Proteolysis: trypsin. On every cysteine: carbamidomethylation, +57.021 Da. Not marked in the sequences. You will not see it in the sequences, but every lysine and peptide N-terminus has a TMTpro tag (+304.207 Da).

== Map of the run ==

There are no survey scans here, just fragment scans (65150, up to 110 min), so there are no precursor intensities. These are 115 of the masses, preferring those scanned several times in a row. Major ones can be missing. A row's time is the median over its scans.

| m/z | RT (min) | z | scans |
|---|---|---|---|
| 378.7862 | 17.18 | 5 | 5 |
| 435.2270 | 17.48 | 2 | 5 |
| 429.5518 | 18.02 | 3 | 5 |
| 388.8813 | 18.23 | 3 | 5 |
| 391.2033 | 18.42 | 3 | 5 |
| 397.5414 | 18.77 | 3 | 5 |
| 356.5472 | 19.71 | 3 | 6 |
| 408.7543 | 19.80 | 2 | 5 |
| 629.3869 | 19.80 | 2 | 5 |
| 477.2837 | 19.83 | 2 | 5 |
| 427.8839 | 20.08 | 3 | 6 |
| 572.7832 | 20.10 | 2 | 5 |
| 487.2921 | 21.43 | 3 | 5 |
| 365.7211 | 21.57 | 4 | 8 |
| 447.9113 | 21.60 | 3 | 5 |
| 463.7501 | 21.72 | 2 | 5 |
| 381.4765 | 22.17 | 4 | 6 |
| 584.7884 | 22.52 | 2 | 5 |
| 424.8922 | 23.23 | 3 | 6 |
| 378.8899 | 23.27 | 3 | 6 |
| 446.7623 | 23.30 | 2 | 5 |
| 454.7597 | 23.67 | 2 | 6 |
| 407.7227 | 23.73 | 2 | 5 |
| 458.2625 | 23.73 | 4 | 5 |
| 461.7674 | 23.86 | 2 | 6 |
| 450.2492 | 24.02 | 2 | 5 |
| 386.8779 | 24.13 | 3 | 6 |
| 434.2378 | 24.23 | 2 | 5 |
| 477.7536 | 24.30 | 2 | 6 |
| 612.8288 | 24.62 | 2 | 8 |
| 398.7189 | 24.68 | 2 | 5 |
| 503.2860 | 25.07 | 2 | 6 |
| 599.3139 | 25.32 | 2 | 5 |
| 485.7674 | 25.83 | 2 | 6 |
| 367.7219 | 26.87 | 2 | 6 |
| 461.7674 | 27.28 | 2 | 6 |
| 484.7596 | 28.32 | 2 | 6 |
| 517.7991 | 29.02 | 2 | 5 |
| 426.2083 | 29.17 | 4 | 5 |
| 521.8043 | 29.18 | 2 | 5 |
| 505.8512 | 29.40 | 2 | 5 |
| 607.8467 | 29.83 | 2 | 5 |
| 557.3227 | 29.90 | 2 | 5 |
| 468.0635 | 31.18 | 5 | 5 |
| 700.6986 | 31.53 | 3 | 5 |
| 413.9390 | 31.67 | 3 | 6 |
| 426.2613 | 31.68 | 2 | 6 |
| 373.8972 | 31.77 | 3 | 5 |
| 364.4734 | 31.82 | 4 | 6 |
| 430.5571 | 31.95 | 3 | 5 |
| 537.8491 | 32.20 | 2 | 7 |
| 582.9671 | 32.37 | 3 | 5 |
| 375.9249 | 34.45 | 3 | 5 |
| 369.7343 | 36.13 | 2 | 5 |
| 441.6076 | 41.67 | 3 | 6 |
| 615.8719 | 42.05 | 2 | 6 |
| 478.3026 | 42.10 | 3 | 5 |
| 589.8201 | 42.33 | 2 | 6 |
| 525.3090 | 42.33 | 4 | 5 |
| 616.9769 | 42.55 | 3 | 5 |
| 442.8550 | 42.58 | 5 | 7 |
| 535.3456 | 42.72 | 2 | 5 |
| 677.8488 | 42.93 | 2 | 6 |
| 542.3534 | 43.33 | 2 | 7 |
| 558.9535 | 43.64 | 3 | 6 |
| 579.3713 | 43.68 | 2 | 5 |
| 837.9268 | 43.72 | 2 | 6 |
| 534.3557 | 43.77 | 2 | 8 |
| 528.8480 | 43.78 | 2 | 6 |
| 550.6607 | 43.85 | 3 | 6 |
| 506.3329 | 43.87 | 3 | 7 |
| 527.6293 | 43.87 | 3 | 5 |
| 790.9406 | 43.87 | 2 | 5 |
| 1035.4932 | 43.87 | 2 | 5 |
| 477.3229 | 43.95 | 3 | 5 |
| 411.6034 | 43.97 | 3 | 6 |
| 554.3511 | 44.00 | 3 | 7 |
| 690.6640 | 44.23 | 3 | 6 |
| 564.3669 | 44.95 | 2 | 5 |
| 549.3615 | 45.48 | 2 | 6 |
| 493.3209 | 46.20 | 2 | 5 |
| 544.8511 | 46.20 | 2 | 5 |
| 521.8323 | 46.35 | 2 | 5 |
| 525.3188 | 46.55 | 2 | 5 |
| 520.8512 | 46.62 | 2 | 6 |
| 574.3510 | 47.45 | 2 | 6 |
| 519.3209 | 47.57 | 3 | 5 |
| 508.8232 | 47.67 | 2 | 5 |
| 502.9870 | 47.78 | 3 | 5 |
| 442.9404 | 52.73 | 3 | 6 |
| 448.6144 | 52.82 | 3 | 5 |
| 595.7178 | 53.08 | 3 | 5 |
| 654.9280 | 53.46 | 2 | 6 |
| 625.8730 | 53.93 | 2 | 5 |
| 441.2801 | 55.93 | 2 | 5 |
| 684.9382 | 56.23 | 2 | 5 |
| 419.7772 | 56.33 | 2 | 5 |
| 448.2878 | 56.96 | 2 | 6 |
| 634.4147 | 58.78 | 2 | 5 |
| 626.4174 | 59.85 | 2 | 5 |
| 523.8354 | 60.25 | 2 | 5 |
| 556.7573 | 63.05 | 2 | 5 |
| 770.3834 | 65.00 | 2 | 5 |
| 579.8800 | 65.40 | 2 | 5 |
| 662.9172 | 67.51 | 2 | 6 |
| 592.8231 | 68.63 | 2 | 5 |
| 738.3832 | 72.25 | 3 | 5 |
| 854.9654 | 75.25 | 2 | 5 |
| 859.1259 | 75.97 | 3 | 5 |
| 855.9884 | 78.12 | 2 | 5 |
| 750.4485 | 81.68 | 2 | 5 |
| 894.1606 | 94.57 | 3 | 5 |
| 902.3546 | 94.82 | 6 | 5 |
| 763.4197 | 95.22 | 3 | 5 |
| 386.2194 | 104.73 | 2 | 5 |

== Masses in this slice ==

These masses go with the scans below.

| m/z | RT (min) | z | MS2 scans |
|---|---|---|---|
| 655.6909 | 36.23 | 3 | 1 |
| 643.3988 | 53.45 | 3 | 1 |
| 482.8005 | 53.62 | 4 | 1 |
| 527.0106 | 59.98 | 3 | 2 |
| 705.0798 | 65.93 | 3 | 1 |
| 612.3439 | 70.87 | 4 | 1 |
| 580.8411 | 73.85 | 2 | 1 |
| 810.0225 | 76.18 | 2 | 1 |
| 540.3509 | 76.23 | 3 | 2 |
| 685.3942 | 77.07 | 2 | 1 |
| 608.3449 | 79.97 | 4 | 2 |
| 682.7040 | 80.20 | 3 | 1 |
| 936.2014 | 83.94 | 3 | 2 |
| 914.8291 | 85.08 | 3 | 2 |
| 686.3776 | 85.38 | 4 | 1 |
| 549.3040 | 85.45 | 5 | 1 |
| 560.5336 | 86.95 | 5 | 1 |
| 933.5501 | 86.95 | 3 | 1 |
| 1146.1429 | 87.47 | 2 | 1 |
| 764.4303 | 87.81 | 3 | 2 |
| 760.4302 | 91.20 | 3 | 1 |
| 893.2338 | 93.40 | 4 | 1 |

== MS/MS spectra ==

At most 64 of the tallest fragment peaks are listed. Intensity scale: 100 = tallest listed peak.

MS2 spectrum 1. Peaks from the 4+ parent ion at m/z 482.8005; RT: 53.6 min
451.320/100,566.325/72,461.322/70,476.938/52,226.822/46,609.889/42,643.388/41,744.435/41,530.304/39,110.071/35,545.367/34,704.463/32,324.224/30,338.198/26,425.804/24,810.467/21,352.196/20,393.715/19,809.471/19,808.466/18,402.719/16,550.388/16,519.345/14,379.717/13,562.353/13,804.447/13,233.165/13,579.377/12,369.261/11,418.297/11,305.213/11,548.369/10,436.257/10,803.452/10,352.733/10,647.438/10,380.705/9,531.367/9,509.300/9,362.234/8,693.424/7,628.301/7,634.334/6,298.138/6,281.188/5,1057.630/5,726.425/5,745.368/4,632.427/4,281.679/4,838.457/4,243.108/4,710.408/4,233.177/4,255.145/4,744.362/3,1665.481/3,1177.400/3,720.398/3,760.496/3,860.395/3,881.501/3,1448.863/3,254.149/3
Possible sequences:
1. KIAPAEMQK: 99%
What each peak is: [(451.320, "y1"), (579.377, "y2"), (369.261, "b1²⁺"), (425.804, "b2²⁺"), (461.322, "b3²⁺"), (545.367, "b5²⁺"), (609.889, "b6²⁺"), (562.353, "y2-NH3"), (281.679, "y2-NH3²⁺"), (298.138, "int. PAE"), (305.213, "tag ion")]

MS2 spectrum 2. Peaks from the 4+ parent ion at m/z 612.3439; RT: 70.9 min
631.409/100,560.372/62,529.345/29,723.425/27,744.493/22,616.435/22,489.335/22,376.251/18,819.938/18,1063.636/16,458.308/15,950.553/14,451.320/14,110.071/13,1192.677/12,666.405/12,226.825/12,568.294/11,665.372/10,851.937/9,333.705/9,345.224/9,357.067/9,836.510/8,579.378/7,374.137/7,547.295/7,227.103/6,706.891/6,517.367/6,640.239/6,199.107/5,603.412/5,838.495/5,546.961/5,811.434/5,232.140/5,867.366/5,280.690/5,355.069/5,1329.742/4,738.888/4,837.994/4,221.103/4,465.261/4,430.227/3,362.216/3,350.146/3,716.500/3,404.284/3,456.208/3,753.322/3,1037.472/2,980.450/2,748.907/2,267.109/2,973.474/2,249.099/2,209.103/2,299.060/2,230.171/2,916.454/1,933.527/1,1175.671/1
Possible sequences:
1. AIAAIPEM[Oxidation]HELNIGHAIIGR: 65%
2. AIAALPEM[Oxidation]HELNIGHAIIGR: 35%
What each peak is for the first candidate: [(232.140, "y2"), (345.224, "y3"), (458.308, "y4"), (529.345, "y5"), (666.405, "y6"), (333.705, "y6²⁺"), (723.425, "y7"), (362.216, "y7²⁺"), (836.510, "y8"), (950.553, "y9"), (1063.636, "y10"), (1192.677, "y11"), (1329.742, "y12"), (665.372, "y12²⁺"), (738.888, "y13²⁺"), (851.937, "y15²⁺"), (568.294, "y15³⁺"), (376.251, "b1"), (489.335, "b2"), (560.372, "b3"), (631.409, "b4"), (744.493, "b5"), (748.907, "b11²⁺"), (933.527, "y9-NH3"), (706.891, "y13-CH4SO²⁺"), (819.938, "y15-CH4SO²⁺"), (603.412, "a4"), (716.500, "a5"), (199.107, "int. PE-CO"), (209.103, "int. HA"), (227.103, "int. PE"), (249.099, "int. HE-H2O"), (267.109, "int. HE"), (374.137, "int. PEM[Oxidation]"), (640.239, "int. PEM[Oxidation]HE"), (753.322, "int. PEM[Oxidation]HEL"), (110.071, "H immonium")]

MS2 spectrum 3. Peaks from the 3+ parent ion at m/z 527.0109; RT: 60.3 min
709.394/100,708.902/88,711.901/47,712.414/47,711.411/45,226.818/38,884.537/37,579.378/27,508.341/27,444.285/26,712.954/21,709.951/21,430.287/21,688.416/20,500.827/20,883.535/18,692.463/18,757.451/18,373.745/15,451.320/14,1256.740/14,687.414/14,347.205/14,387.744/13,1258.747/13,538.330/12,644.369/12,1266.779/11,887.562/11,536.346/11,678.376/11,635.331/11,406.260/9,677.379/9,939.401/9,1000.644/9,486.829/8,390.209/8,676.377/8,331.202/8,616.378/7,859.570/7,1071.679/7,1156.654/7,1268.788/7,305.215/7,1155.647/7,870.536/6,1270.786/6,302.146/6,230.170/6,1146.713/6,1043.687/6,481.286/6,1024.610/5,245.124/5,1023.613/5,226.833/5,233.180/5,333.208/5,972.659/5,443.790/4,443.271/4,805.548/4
Possible sequences:
1. REALILAGK: 99%
What each peak is: [(451.320, "y1"), (508.341, "y2"), (579.378, "y3"), (692.463, "y4"), (805.548, "y5"), (331.202, "b3²⁺"), (387.744, "b4²⁺"), (887.562, "b5"), (444.285, "b5²⁺"), (1000.644, "b6"), (500.827, "b6²⁺"), (1071.679, "b7"), (536.346, "b7²⁺"), (486.829, "y7-NH3²⁺"), (644.369, "b3-NH3"), (757.451, "b4-NH3"), (870.536, "b5-NH3"), (859.570, "a5"), (1043.687, "a7"), (305.215, "tag ion")]

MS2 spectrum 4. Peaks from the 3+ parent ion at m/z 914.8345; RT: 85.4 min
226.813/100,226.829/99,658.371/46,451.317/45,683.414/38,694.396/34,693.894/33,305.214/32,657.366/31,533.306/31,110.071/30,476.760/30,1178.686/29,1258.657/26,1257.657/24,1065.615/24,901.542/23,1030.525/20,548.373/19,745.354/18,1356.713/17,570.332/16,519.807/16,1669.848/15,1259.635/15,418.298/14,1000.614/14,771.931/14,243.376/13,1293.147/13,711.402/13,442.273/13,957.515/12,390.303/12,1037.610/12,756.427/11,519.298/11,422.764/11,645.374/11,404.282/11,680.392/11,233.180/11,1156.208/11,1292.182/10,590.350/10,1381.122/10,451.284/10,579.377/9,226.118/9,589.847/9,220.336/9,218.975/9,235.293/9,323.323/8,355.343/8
Possible sequences:
1. HQLPDGLLHAVGAVGDFMEK: 99%
What each peak is: [(451.317, "y1"), (711.402, "y3"), (1030.525, "y6"), (1257.657, "y9"), (1356.713, "y10"), (442.273, "b1"), (570.332, "b2"), (683.414, "b3"), (476.760, "b6²⁺"), (1065.615, "b7"), (533.306, "b7²⁺"), (1178.686, "b8"), (589.847, "b8²⁺"), (658.371, "b9²⁺"), (693.894, "b10²⁺"), (771.931, "b12²⁺"), (1037.610, "a7"), (110.071, "H immonium"), (305.214, "tag ion"), (590.350, "b8²⁺ M+1"), (694.396, "b10²⁺ M+1"), (1258.657, "y9 M+1")]

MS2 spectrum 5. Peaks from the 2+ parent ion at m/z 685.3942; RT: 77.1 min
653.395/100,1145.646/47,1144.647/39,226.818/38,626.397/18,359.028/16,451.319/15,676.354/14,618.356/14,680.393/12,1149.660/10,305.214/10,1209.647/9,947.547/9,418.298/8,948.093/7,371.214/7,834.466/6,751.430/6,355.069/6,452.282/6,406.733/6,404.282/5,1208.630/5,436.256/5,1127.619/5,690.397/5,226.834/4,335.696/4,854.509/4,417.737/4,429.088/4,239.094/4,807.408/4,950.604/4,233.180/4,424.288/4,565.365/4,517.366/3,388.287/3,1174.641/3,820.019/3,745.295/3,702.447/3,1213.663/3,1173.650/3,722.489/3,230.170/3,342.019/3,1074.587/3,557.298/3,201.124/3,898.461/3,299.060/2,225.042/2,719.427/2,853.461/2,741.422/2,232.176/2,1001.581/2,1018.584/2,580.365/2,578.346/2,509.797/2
Possible sequences:
1. FIDAM[Oxidation]LAIR: 90%
What each peak is: [(690.397, "y6"), (452.282, "b1"), (565.365, "b2"), (680.393, "b3"), (751.430, "b4"), (898.461, "b5"), (626.397, "y6-CH4SO"), (741.422, "y7-CH4SO"), (854.509, "y8-CH4SO"), (834.466, "b5-CH4SO"), (947.547, "b6-CH4SO"), (1018.584, "b7-CH4SO"), (424.288, "a1"), (653.395, "precursor-CH4SO²⁺"), (305.214, "tag ion")]

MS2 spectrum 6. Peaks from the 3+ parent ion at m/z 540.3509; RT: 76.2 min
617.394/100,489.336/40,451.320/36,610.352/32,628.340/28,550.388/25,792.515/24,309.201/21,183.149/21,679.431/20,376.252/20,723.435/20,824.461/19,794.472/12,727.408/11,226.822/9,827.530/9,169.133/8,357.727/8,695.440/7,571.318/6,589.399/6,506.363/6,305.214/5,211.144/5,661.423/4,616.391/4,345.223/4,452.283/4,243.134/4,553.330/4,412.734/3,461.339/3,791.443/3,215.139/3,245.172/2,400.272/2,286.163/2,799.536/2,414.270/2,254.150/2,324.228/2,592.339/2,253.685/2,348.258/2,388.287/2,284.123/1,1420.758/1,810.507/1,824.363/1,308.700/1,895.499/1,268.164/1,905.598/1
Possible sequences:
1. AIQPILEVK: 99%
What each peak is: [(451.320, "y1"), (550.388, "y2"), (679.431, "y3"), (792.515, "y4"), (905.598, "y5"), (376.252, "b1"), (489.336, "b2"), (617.394, "b3"), (827.530, "b5"), (661.423, "y3-H2O"), (810.507, "b5-NH3"), (348.258, "a1"), (461.339, "a2"), (589.399, "a3"), (799.536, "a5"), (183.149, "int. PI-CO"), (211.144, "int. PI"), (215.139, "int. LE-CO"), (243.134, "int. LE"), (324.228, "int. PIL"), (305.214, "tag ion")]
Looks chimeric with: FTGLAPVGPEGLR, charge 3, m/z 539.98; its peaks: y3 345.223, b2 553.330, y5 571.318, b3 610.352, y6 628.340, b4 723.435, y7 727.408, b5 794.472, y8 824.461, y9 895.499

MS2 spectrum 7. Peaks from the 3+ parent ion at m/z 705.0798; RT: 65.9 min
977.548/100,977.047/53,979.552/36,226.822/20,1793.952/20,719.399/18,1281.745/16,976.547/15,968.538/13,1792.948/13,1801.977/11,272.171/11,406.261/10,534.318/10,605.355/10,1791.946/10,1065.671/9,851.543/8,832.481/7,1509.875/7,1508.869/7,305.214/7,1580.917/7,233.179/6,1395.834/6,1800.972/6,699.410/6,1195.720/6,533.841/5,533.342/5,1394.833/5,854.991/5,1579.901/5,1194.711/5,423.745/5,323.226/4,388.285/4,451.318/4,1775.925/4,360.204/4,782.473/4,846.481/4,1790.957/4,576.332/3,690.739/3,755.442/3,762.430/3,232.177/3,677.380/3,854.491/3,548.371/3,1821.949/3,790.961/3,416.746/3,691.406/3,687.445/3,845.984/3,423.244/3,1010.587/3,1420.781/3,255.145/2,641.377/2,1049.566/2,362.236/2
Possible sequences:
1. TQANLSETLFKPR: 99%
What each peak is: [(272.171, "y2"), (851.543, "y4"), (1065.671, "y6"), (533.342, "y6²⁺"), (1194.711, "y7"), (1281.745, "y8"), (641.377, "y8²⁺"), (1394.833, "y9"), (1508.869, "y10"), (1579.901, "y11"), (854.491, "y12²⁺"), (406.261, "b1"), (534.318, "b2"), (605.355, "b3"), (719.399, "b4"), (832.481, "b5"), (255.145, "y2-NH3"), (687.445, "y3-NH3"), (845.984, "y12-NH3²⁺"), (691.406, "a4"), (699.410, "precursor-NH3³⁺"), (305.214, "tag ion"), (533.841, "y6²⁺ M+1"), (846.481, "y12-NH3²⁺ M+1"), (854.991, "y12²⁺ M+1"), (1195.720, "y7 M+1"), (1395.834, "y9 M+1"), (1509.875, "y10 M+1"), (1580.917, "y11 M+1")]

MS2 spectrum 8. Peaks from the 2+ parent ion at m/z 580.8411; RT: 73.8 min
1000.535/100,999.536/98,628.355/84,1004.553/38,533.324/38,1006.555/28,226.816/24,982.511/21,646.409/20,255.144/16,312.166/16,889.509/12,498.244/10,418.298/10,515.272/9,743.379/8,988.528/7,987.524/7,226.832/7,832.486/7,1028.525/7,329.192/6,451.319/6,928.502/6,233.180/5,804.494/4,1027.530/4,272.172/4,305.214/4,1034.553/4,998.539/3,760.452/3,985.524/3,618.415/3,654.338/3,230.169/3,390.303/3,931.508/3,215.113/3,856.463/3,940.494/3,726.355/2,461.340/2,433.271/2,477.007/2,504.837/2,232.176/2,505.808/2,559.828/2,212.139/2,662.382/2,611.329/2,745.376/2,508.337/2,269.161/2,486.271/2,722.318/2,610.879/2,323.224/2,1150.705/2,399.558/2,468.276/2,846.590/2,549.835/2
Possible sequences:
1. LDIWGPR: 95%
What each peak is: [(272.172, "y2"), (329.192, "y3"), (515.272, "y4"), (628.355, "y5"), (743.379, "y6"), (418.298, "b1"), (533.324, "b2"), (646.409, "b3"), (832.486, "b4"), (889.509, "b5"), (255.144, "y2-NH3"), (312.166, "y3-NH3"), (498.244, "y4-NH3"), (611.329, "y5-NH3"), (726.355, "y6-NH3"), (390.303, "a1"), (618.415, "a3"), (804.494, "a4"), (305.214, "tag ion")]

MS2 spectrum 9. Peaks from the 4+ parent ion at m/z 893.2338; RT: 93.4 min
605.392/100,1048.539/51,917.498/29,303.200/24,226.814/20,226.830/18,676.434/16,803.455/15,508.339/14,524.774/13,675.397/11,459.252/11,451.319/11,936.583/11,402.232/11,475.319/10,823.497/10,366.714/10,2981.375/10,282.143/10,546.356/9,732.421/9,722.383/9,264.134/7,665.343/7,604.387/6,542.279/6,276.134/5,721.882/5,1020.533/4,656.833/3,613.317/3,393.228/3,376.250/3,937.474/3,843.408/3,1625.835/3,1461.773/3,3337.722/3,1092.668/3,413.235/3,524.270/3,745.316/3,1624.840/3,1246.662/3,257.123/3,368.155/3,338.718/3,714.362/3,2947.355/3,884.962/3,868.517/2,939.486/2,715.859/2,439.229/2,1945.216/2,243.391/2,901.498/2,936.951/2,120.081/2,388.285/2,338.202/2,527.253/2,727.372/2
Possible sequences:
1. AVAEGANMPTTIEATELFQQAGVLFAPGK: 99%
What each peak is: [(451.319, "y1"), (508.339, "y2"), (605.392, "y3"), (303.200, "y3²⁺"), (676.434, "y4"), (338.718, "y4²⁺"), (823.497, "y5"), (936.583, "y6"), (1092.668, "y8"), (376.250, "b1"), (475.319, "b2"), (546.356, "b3"), (675.397, "b4"), (732.421, "b5"), (803.455, "b6"), (917.498, "b7"), (1048.539, "b8"), (257.123, "int. QQ"), (276.134, "int. FQ"), (413.235, "int. PTTI"), (542.279, "int. PTTIE"), (613.317, "int. PTTIEA"), (120.081, "F immonium")]

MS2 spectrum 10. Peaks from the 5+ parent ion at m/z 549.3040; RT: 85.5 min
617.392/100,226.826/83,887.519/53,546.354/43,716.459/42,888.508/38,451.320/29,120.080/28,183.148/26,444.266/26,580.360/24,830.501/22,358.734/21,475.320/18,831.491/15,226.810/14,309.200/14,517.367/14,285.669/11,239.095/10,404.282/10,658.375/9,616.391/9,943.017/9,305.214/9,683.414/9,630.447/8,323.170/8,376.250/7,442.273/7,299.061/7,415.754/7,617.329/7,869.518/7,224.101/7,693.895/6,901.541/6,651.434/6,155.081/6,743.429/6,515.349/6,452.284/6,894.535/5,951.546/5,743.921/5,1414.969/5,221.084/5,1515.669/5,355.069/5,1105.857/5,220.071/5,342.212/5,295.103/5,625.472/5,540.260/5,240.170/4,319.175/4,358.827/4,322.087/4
Same neutral mass as scan 4, in a different charge state and at about the same time. Recurring here: scan 4's b1, b3, b9²⁺, b10²⁺ and y1.
Possible sequences:
1. HQLPDGLLHAVGAVGDFMEK: 90%
What each peak is: [(451.320, "y1"), (580.360, "y2"), (442.273, "b1"), (285.669, "b2²⁺"), (683.414, "b3"), (342.212, "b3²⁺"), (658.375, "b9²⁺"), (693.895, "b10²⁺"), (743.429, "b11²⁺"), (943.017, "b16²⁺"), (120.080, "F immonium"), (305.214, "tag ion")]

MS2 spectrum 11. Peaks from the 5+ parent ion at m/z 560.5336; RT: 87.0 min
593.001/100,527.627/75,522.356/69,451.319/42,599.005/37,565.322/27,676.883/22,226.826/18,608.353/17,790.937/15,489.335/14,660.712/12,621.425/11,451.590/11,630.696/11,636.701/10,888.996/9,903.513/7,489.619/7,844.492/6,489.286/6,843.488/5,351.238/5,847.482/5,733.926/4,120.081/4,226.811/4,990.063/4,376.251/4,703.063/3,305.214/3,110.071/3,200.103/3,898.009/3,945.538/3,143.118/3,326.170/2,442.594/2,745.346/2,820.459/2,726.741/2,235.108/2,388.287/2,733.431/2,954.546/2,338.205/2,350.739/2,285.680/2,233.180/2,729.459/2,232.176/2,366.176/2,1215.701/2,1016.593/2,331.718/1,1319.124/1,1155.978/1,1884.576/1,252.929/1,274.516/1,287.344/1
Possible sequences:
1. ERVVDQLAHIDLTLAQAVAK: 99%
What each peak is: [(451.319, "y1"), (522.356, "y2"), (621.425, "y3"), (903.513, "b5"), (1215.701, "b8"), (608.353, "b8²⁺"), (676.883, "b9²⁺"), (451.590, "b9³⁺"), (733.431, "b10²⁺"), (489.286, "b10³⁺"), (790.937, "b11²⁺"), (527.627, "b11³⁺"), (847.482, "b12²⁺"), (565.322, "b12³⁺"), (898.009, "b13²⁺"), (599.005, "b13³⁺"), (954.546, "b14²⁺"), (636.701, "b14³⁺"), (990.063, "b15²⁺"), (703.063, "b16³⁺"), (726.741, "b17³⁺"), (888.996, "b13-H2O²⁺"), (945.538, "b14-H2O²⁺"), (200.103, "int. AQ"), (366.176, "int. HID"), (110.071, "H immonium"), (305.214, "tag ion"), (489.619, "b10³⁺ M+1")]

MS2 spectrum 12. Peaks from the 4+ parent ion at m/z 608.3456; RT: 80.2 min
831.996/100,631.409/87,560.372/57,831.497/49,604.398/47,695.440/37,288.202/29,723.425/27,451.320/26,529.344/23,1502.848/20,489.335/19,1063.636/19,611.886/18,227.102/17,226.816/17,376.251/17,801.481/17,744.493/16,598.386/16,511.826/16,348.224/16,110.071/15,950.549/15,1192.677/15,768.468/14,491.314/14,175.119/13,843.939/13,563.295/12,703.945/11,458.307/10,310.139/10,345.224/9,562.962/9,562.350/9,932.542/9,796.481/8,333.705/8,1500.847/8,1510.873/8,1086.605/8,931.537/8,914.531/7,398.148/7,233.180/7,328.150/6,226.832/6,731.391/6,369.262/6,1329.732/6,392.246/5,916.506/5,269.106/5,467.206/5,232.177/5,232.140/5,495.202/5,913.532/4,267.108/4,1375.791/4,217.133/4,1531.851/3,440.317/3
Possible sequences:
1. AIAAIPEMHELNIGHAIIGR: 65%
2. AIAALPEMHELNIGHAIIGR: 35%
What each peak is for the first candidate: [(175.119, "y1"), (232.140, "y2"), (345.224, "y3"), (458.307, "y4"), (529.344, "y5"), (333.705, "y6²⁺"), (723.425, "y7"), (950.549, "y9"), (1063.636, "y10"), (1192.677, "y11"), (1329.732, "y12"), (843.939, "y15²⁺"), (562.962, "y15³⁺"), (376.251, "b1"), (489.335, "b2"), (560.372, "b3"), (631.409, "b4"), (744.493, "b5"), (398.148, "int. EMH"), (495.202, "int. PEMH"), (110.071, "H immonium"), (563.295, "y15³⁺ M+1")]

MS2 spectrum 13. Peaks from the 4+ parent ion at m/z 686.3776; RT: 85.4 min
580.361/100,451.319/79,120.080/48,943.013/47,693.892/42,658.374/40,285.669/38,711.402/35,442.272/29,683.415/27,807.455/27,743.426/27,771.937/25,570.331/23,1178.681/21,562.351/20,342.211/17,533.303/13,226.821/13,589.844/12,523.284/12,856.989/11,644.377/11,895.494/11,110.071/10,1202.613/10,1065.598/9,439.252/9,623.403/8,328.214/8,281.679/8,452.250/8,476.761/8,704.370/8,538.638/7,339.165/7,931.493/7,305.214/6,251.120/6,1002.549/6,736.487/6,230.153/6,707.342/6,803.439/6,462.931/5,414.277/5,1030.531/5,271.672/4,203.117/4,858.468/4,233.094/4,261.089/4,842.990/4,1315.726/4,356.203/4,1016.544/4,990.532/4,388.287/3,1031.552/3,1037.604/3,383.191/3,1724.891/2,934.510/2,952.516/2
Same neutral mass as scan 4, in a different charge state and at about the same time. The peaks in common include that scan's b7²⁺, b8, b8²⁺, b9²⁺, b10²⁺, b12²⁺, y1 and y3.
Possible sequences:
1. HQLPDGLLHAVGAVGDFMEK: 99%
What each peak is: [(451.319, "y1"), (580.361, "y2"), (711.402, "y3"), (356.203, "y3²⁺"), (858.468, "y4"), (442.272, "b1"), (570.331, "b2"), (285.669, "b2²⁺"), (683.415, "b3"), (342.211, "b3²⁺"), (895.494, "b5"), (952.516, "b6"), (476.761, "b6²⁺"), (1065.598, "b7"), (533.303, "b7²⁺"), (1178.681, "b8"), (589.844, "b8²⁺"), (658.374, "b9²⁺"), (439.252, "b9³⁺"), (693.892, "b10²⁺"), (462.931, "b10³⁺"), (743.426, "b11²⁺"), (771.937, "b12²⁺"), (807.455, "b13²⁺"), (538.638, "b13³⁺"), (856.989, "b14²⁺"), (943.013, "b16²⁺"), (1016.544, "b17²⁺"), (562.351, "y2-H2O"), (281.679, "y2-H2O²⁺"), (934.510, "b6-H2O"), (414.277, "a1"), (1037.604, "a7"), (233.094, "int. ME-CO"), (261.089, "int. ME"), (383.191, "int. LPDG"), (110.071, "H immonium"), (120.080, "F immonium"), (305.214, "tag ion")]

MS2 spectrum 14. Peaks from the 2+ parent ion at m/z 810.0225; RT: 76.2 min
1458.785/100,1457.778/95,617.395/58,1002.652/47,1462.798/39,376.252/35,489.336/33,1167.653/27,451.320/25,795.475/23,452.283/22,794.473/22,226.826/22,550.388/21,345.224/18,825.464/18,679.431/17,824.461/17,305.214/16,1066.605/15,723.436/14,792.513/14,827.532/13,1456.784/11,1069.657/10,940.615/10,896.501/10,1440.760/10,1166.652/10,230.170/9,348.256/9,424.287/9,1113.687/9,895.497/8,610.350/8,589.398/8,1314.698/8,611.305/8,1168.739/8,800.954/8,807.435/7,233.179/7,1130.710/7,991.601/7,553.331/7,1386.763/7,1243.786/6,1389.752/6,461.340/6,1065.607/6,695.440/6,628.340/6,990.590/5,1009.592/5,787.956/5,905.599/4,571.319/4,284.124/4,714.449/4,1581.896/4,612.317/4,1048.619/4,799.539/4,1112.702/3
The same neutral mass as scan 6, in a different charge state and at about the same time. The peaks in common include scan 6's b2, b3, b5, y1, y2, y3, y4 and y5.
Possible sequences:
1. AIQPILEVK: 99%
What each peak is: [(451.320, "y1"), (550.388, "y2"), (679.431, "y3"), (792.513, "y4"), (905.599, "y5"), (1002.652, "y6"), (1130.710, "y7"), (1243.786, "y8"), (376.252, "b1"), (489.336, "b2"), (617.395, "b3"), (714.449, "b4"), (827.532, "b5"), (940.615, "b6"), (1069.657, "b7"), (1112.702, "y7-H2O"), (1113.687, "y7-NH3"), (348.256, "a1"), (461.340, "a2"), (589.398, "a3"), (799.539, "a5"), (452.283, "int. IQPI"), (305.214, "tag ion")]
Looks chimeric with: FTGLAPVGPEGLR, charge 2, m/z 809.47; its peaks: y3 345.224, b2 553.331, y5 571.319, b3 610.350, y6 628.340, b4 723.436, b5 794.473, y8 824.461, y9 895.497, b7 990.590, y11 1065.607, y12 1166.652

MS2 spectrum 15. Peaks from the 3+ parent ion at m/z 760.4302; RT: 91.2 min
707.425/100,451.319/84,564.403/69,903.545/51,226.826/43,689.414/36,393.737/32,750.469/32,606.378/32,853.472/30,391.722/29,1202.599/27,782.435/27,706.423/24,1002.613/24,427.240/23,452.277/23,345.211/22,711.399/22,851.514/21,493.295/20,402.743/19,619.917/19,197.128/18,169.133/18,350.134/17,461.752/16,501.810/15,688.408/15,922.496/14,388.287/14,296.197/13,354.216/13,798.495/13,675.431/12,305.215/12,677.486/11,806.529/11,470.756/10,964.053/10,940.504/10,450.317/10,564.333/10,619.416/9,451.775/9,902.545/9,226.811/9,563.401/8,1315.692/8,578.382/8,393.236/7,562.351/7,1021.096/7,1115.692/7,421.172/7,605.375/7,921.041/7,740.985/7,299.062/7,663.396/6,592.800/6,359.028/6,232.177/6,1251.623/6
Possible sequences:
1. TGTFAASFDLLTGELK: 99%
What each peak is: [(451.319, "y1"), (564.403, "y2"), (750.469, "y4"), (851.514, "y5"), (564.333, "b3"), (711.399, "b4"), (782.435, "b5"), (853.472, "b6"), (940.504, "b7"), (1202.599, "b9"), (1315.692, "b10"), (675.431, "y3-H2O"), (922.496, "b7-H2O"), (350.134, "int. SFD"), (421.172, "int. ASFD"), (305.215, "tag ion")]

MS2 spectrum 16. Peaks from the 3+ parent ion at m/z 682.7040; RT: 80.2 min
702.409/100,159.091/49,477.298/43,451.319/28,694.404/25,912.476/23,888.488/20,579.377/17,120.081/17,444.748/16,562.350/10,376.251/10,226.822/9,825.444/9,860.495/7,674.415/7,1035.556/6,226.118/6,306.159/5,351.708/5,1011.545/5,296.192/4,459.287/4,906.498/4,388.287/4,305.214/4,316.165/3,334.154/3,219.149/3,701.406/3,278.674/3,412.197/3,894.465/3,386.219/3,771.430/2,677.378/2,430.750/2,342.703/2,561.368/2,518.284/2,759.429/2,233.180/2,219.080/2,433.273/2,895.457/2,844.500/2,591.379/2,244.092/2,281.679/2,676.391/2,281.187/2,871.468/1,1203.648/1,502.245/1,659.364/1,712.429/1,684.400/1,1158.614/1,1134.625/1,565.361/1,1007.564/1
Possible sequences:
1. ATPQWFVSMDQK: 99%
What each peak is: [(451.319, "y1"), (579.377, "y2"), (694.404, "y3"), (825.444, "y4"), (912.476, "y5"), (1011.545, "y6"), (1158.614, "y7"), (376.251, "b1"), (477.298, "b2"), (702.409, "b4"), (888.488, "b5"), (1035.556, "b6"), (1134.625, "b7"), (561.368, "y2-H2O"), (562.350, "y2-NH3"), (281.679, "y2-NH3²⁺"), (676.391, "y3-H2O"), (677.378, "y3-NH3"), (894.465, "y5-H2O"), (895.457, "y5-NH3"), (459.287, "b2-H2O"), (684.400, "b4-H2O"), (871.468, "b5-NH3"), (1203.648, "b8-H2O"), (674.415, "a4"), (860.495, "a5"), (1007.564, "a6"), (219.080, "int. SM"), (226.118, "int. PQ"), (244.092, "int. DQ"), (306.159, "int. WF-CO"), (334.154, "int. WF"), (412.197, "int. PQW"), (120.081, "F immonium"), (159.091, "W immonium"), (305.214, "tag ion")]

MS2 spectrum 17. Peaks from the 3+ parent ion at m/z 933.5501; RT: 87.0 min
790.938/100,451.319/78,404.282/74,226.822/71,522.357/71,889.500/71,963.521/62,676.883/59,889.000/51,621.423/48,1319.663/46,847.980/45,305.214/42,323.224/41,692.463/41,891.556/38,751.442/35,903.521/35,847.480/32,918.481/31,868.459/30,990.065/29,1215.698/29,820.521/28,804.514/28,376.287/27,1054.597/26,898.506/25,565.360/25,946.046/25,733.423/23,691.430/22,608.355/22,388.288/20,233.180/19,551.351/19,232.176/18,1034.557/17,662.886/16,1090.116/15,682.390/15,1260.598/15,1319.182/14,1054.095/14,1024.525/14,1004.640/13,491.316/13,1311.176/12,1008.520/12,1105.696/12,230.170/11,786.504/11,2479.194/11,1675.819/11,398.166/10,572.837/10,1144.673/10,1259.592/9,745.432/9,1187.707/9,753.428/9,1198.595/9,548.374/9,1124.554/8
The same neutral mass as scan 11, at another charge and at about the same time. Recurring here: scan 11's b9²⁺, b10²⁺, b11²⁺, b12²⁺, b15²⁺, y1, y2 and y3.
Possible sequences:
1. ERVVDQLAHIDLTLAQAVAK: 99%
What each peak is: [(451.319, "y1"), (522.357, "y2"), (621.423, "y3"), (692.463, "y4"), (820.521, "y5"), (891.556, "y6"), (1004.640, "y7"), (1105.696, "y8"), (903.521, "b5"), (1144.673, "b7"), (572.837, "b7²⁺"), (1215.698, "b8"), (608.355, "b8²⁺"), (676.883, "b9²⁺"), (733.423, "b10²⁺"), (790.938, "b11²⁺"), (847.480, "b12²⁺"), (990.065, "b15²⁺"), (1054.095, "b16²⁺"), (889.000, "b13-H2O²⁺"), (889.500, "b13-NH3²⁺"), (1187.707, "a8"), (305.214, "tag ion"), (847.980, "b12²⁺ M+1"), (1054.597, "b16²⁺ M+1")]

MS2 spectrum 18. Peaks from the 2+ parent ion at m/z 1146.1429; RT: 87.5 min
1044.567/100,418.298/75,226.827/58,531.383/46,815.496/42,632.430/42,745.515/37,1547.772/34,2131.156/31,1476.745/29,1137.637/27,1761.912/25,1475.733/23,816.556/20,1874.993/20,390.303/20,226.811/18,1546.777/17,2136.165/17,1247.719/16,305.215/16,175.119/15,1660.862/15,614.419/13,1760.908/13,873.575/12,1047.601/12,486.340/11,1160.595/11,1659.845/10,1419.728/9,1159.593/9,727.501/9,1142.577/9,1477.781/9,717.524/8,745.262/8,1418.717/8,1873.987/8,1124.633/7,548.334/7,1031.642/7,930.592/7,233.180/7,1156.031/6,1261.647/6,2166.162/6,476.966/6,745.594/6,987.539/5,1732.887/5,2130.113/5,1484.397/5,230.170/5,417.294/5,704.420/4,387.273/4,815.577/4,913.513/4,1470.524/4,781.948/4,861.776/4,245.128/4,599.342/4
Possible sequences:
1. LLTLAGGTTN[Deamidated]GGDLSEVLVR: 50%
2. LITLAGGTTN[Deamidated]GGDLSEVIVR: 50%
What each peak is for the first candidate: [(175.119, "y1"), (387.273, "y3"), (486.340, "y4"), (815.496, "y7"), (987.539, "y9"), (1044.567, "y10"), (1159.593, "y11"), (1418.717, "y14"), (1475.733, "y15"), (1546.777, "y16"), (1659.845, "y17"), (1760.908, "y18"), (1873.987, "y19"), (418.298, "b1"), (531.383, "b2"), (632.430, "b3"), (745.515, "b4"), (816.556, "b5"), (873.575, "b6"), (930.592, "b7"), (1031.642, "b8"), (1247.719, "b10"), (1142.577, "y11-NH3"), (614.419, "b3-H2O"), (727.501, "b4-H2O"), (390.303, "a1"), (717.524, "a4"), (1137.637, "precursor-NH3²⁺"), (305.215, "tag ion"), (1160.595, "y11 M+1"), (1419.728, "y14 M+1"), (1476.745, "y15 M+1"), (1660.862, "y17 M+1"), (1761.912, "y18 M+1")]

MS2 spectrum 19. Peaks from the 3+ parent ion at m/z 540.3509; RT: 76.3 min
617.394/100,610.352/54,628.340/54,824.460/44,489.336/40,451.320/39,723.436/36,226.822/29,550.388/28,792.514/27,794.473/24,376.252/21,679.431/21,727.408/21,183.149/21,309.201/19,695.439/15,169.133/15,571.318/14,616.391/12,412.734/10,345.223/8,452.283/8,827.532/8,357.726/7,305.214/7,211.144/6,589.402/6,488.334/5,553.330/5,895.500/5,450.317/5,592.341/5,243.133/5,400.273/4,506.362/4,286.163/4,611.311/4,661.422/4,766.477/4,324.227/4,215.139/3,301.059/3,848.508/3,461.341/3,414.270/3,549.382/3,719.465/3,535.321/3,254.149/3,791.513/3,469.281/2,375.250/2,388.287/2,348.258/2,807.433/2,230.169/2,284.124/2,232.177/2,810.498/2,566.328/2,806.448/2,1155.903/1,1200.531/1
The same precursor as scan 6 and at about the same time. Shared peaks include that scan's b1, b2, b3, b5, y1, y2, y3 and y4.
Possible sequences:
1. AIQPILEVK: 99%
What each peak is: [(451.320, "y1"), (550.388, "y2"), (679.431, "y3"), (792.514, "y4"), (376.252, "b1"), (489.336, "b2"), (617.394, "b3"), (827.532, "b5"), (661.422, "y3-H2O"), (810.498, "b5-NH3"), (348.258, "a1"), (461.341, "a2"), (589.402, "a3"), (324.227, "int. PIL"), (305.214, "tag ion")]
Looks chimeric with: FTGLAPVGPEGLR, charge 3, m/z 539.98; its peaks: y3 345.223, b2 553.330, y5 571.318, b3 610.352, y6 628.340, b4 723.436, y7 727.408, b5 794.473, y8 824.460, y9 895.500

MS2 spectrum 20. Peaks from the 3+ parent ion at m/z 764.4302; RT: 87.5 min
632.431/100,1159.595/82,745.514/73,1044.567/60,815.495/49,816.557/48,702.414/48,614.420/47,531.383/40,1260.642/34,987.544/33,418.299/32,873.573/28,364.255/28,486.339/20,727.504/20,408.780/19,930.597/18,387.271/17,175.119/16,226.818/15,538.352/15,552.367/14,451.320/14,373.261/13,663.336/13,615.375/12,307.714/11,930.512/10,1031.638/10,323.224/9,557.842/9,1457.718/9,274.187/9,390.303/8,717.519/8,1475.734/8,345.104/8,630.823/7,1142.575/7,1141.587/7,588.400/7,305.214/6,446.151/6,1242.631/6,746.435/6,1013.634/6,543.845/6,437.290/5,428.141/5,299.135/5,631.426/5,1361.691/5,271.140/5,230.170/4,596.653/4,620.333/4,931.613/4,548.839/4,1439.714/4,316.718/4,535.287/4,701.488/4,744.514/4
Possible sequences:
1. LLTLAGGTTN[Deamidated]GGDLSEVLVR: 50%
2. LITLAGGTTN[Deamidated]GGDLSEVIVR: 50%
What each peak is for the first candidate: [(175.119, "y1"), (274.187, "y2"), (387.271, "y3"), (486.339, "y4"), (702.414, "y6"), (815.495, "y7"), (987.544, "y9"), (1044.567, "y10"), (1159.595, "y11"), (1260.642, "y12"), (630.823, "y12²⁺"), (1361.691, "y13"), (1475.734, "y15"), (418.299, "b1"), (531.383, "b2"), (632.431, "b3"), (745.514, "b4"), (816.557, "b5"), (873.573, "b6"), (930.597, "b7"), (1031.638, "b8"), (1141.587, "y11-H2O"), (1142.575, "y11-NH3"), (1242.631, "y12-H2O"), (1457.718, "y15-H2O"), (614.420, "b3-H2O"), (727.504, "b4-H2O"), (1013.634, "b8-H2O"), (390.303, "a1"), (717.519, "a4"), (345.104, "int. N[Deamidated]GGD"), (305.214, "tag ion")]

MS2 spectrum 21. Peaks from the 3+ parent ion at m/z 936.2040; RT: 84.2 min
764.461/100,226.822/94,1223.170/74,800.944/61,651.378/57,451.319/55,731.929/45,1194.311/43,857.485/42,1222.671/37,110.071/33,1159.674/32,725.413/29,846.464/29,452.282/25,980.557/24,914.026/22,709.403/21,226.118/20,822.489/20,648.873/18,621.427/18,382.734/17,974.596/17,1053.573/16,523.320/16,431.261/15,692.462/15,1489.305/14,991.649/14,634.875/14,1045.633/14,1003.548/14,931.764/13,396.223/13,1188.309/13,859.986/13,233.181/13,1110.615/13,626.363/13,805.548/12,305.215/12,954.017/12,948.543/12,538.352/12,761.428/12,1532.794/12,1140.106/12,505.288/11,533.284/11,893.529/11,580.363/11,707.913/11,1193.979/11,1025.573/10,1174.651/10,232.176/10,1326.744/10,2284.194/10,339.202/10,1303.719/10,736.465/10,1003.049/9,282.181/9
Possible sequences:
1. FKPSSTGTADLISALEEK: 99%
What each peak is: [(451.319, "y1"), (580.363, "y2"), (709.403, "y3"), (822.489, "y4"), (893.529, "y5"), (980.557, "y6"), (452.282, "b1"), (707.913, "b8²⁺"), (800.944, "b10²⁺"), (857.485, "b11²⁺"), (914.026, "b12²⁺"), (648.873, "b7-NH3²⁺"), (948.543, "b13-H2O²⁺"), (305.215, "tag ion")]

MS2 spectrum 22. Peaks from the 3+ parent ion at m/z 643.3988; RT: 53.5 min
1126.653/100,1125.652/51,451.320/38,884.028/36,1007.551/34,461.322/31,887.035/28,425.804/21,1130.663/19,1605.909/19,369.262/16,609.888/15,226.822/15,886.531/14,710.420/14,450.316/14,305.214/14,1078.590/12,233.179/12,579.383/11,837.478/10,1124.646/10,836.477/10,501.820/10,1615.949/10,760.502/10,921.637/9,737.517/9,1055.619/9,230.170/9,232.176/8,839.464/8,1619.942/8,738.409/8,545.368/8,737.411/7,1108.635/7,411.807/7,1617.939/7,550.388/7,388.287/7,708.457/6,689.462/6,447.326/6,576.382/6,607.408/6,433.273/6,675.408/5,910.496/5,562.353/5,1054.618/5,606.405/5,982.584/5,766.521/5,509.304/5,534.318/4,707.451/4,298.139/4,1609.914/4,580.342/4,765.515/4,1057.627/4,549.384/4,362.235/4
Same neutral mass as scan 1, in a different charge state and at about the same time. The peaks in common include scan 1's b1²⁺, b2²⁺, b3²⁺, b5²⁺, b6²⁺, y1 and y2.
Possible sequences:
1. KIAPAEMQK: 99%
What each peak is: [(451.320, "y1"), (579.383, "y2"), (710.420, "y3"), (839.464, "y4"), (910.496, "y5"), (1007.551, "y6"), (1078.590, "y7"), (737.517, "b1"), (369.262, "b1²⁺"), (425.804, "b2²⁺"), (921.637, "b3"), (461.322, "b3²⁺"), (545.368, "b5²⁺"), (609.888, "b6²⁺"), (675.408, "b7²⁺"), (562.353, "y2-NH3"), (298.139, "int. PAE"), (305.214, "tag ion")]

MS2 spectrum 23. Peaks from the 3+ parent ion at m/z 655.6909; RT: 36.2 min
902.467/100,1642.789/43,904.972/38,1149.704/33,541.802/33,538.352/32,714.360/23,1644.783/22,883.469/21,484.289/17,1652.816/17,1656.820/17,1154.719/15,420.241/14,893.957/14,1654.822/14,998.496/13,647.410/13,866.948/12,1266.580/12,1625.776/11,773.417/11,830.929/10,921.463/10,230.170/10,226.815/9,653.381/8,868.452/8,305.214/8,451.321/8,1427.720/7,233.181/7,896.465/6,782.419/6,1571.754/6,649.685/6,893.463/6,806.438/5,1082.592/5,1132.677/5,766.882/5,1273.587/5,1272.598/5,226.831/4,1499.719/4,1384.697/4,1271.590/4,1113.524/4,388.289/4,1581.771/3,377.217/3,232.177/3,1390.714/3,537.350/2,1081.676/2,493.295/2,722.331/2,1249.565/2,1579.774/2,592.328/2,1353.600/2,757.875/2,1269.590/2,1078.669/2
Possible sequences:
1. DKDDTEDSK: 99%
What each peak is: [(451.321, "y1"), (538.352, "y2"), (653.381, "y3"), (782.419, "y4"), (883.469, "y5"), (998.496, "y6"), (1113.524, "y7"), (773.417, "y8²⁺"), (420.241, "b1"), (484.289, "b3²⁺"), (1082.592, "b4"), (541.802, "b4²⁺"), (592.328, "b5²⁺"), (1427.720, "b7"), (714.360, "b7²⁺"), (757.875, "b8²⁺"), (649.685, "precursor-H2O³⁺"), (305.214, "tag ion")]

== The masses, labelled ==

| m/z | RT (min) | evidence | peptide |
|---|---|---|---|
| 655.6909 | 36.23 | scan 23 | DKDDTEDSK |
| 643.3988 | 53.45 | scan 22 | KIAPAEMQK |
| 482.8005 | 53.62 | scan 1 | KIAPAEMQK |
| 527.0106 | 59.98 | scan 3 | REALILAGK |
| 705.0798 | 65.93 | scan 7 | TQANLSETLFKPR |
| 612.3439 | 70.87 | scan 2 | AIAAIPEM[Oxidation]HELNIGHAIIGR (I or L uncertain) |
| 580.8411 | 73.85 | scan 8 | LDIWGPR |
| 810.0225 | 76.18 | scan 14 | AIQPILEVK |
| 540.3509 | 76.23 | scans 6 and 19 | AIQPILEVK |
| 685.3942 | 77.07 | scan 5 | FIDAM[Oxidation]LAIR |
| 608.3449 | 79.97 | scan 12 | AIAAIPEMHELNIGHAIIGR (I or L uncertain) |
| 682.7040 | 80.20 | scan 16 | ATPQWFVSMDQK |
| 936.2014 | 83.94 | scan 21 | FKPSSTGTADLISALEEK |
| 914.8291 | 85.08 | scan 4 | HQLPDGLLHAVGAVGDFMEK |
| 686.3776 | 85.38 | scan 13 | HQLPDGLLHAVGAVGDFMEK |
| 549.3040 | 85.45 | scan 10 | HQLPDGLLHAVGAVGDFMEK |
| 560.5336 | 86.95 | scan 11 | ERVVDQLAHIDLTLAQAVAK |
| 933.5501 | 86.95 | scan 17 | ERVVDQLAHIDLTLAQAVAK |
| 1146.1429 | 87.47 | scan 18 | LLTLAGGTTN[Deamidated]GGDLSEVLVR (I or L uncertain) |
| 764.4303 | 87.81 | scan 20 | LLTLAGGTTN[Deamidated]GGDLSEVLVR (I or L uncertain) |
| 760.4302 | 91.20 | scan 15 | TGTFAASFDLLTGELK |
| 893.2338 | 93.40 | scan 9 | AVAEGANMPTTIEATELFQQAGVLFAPGK |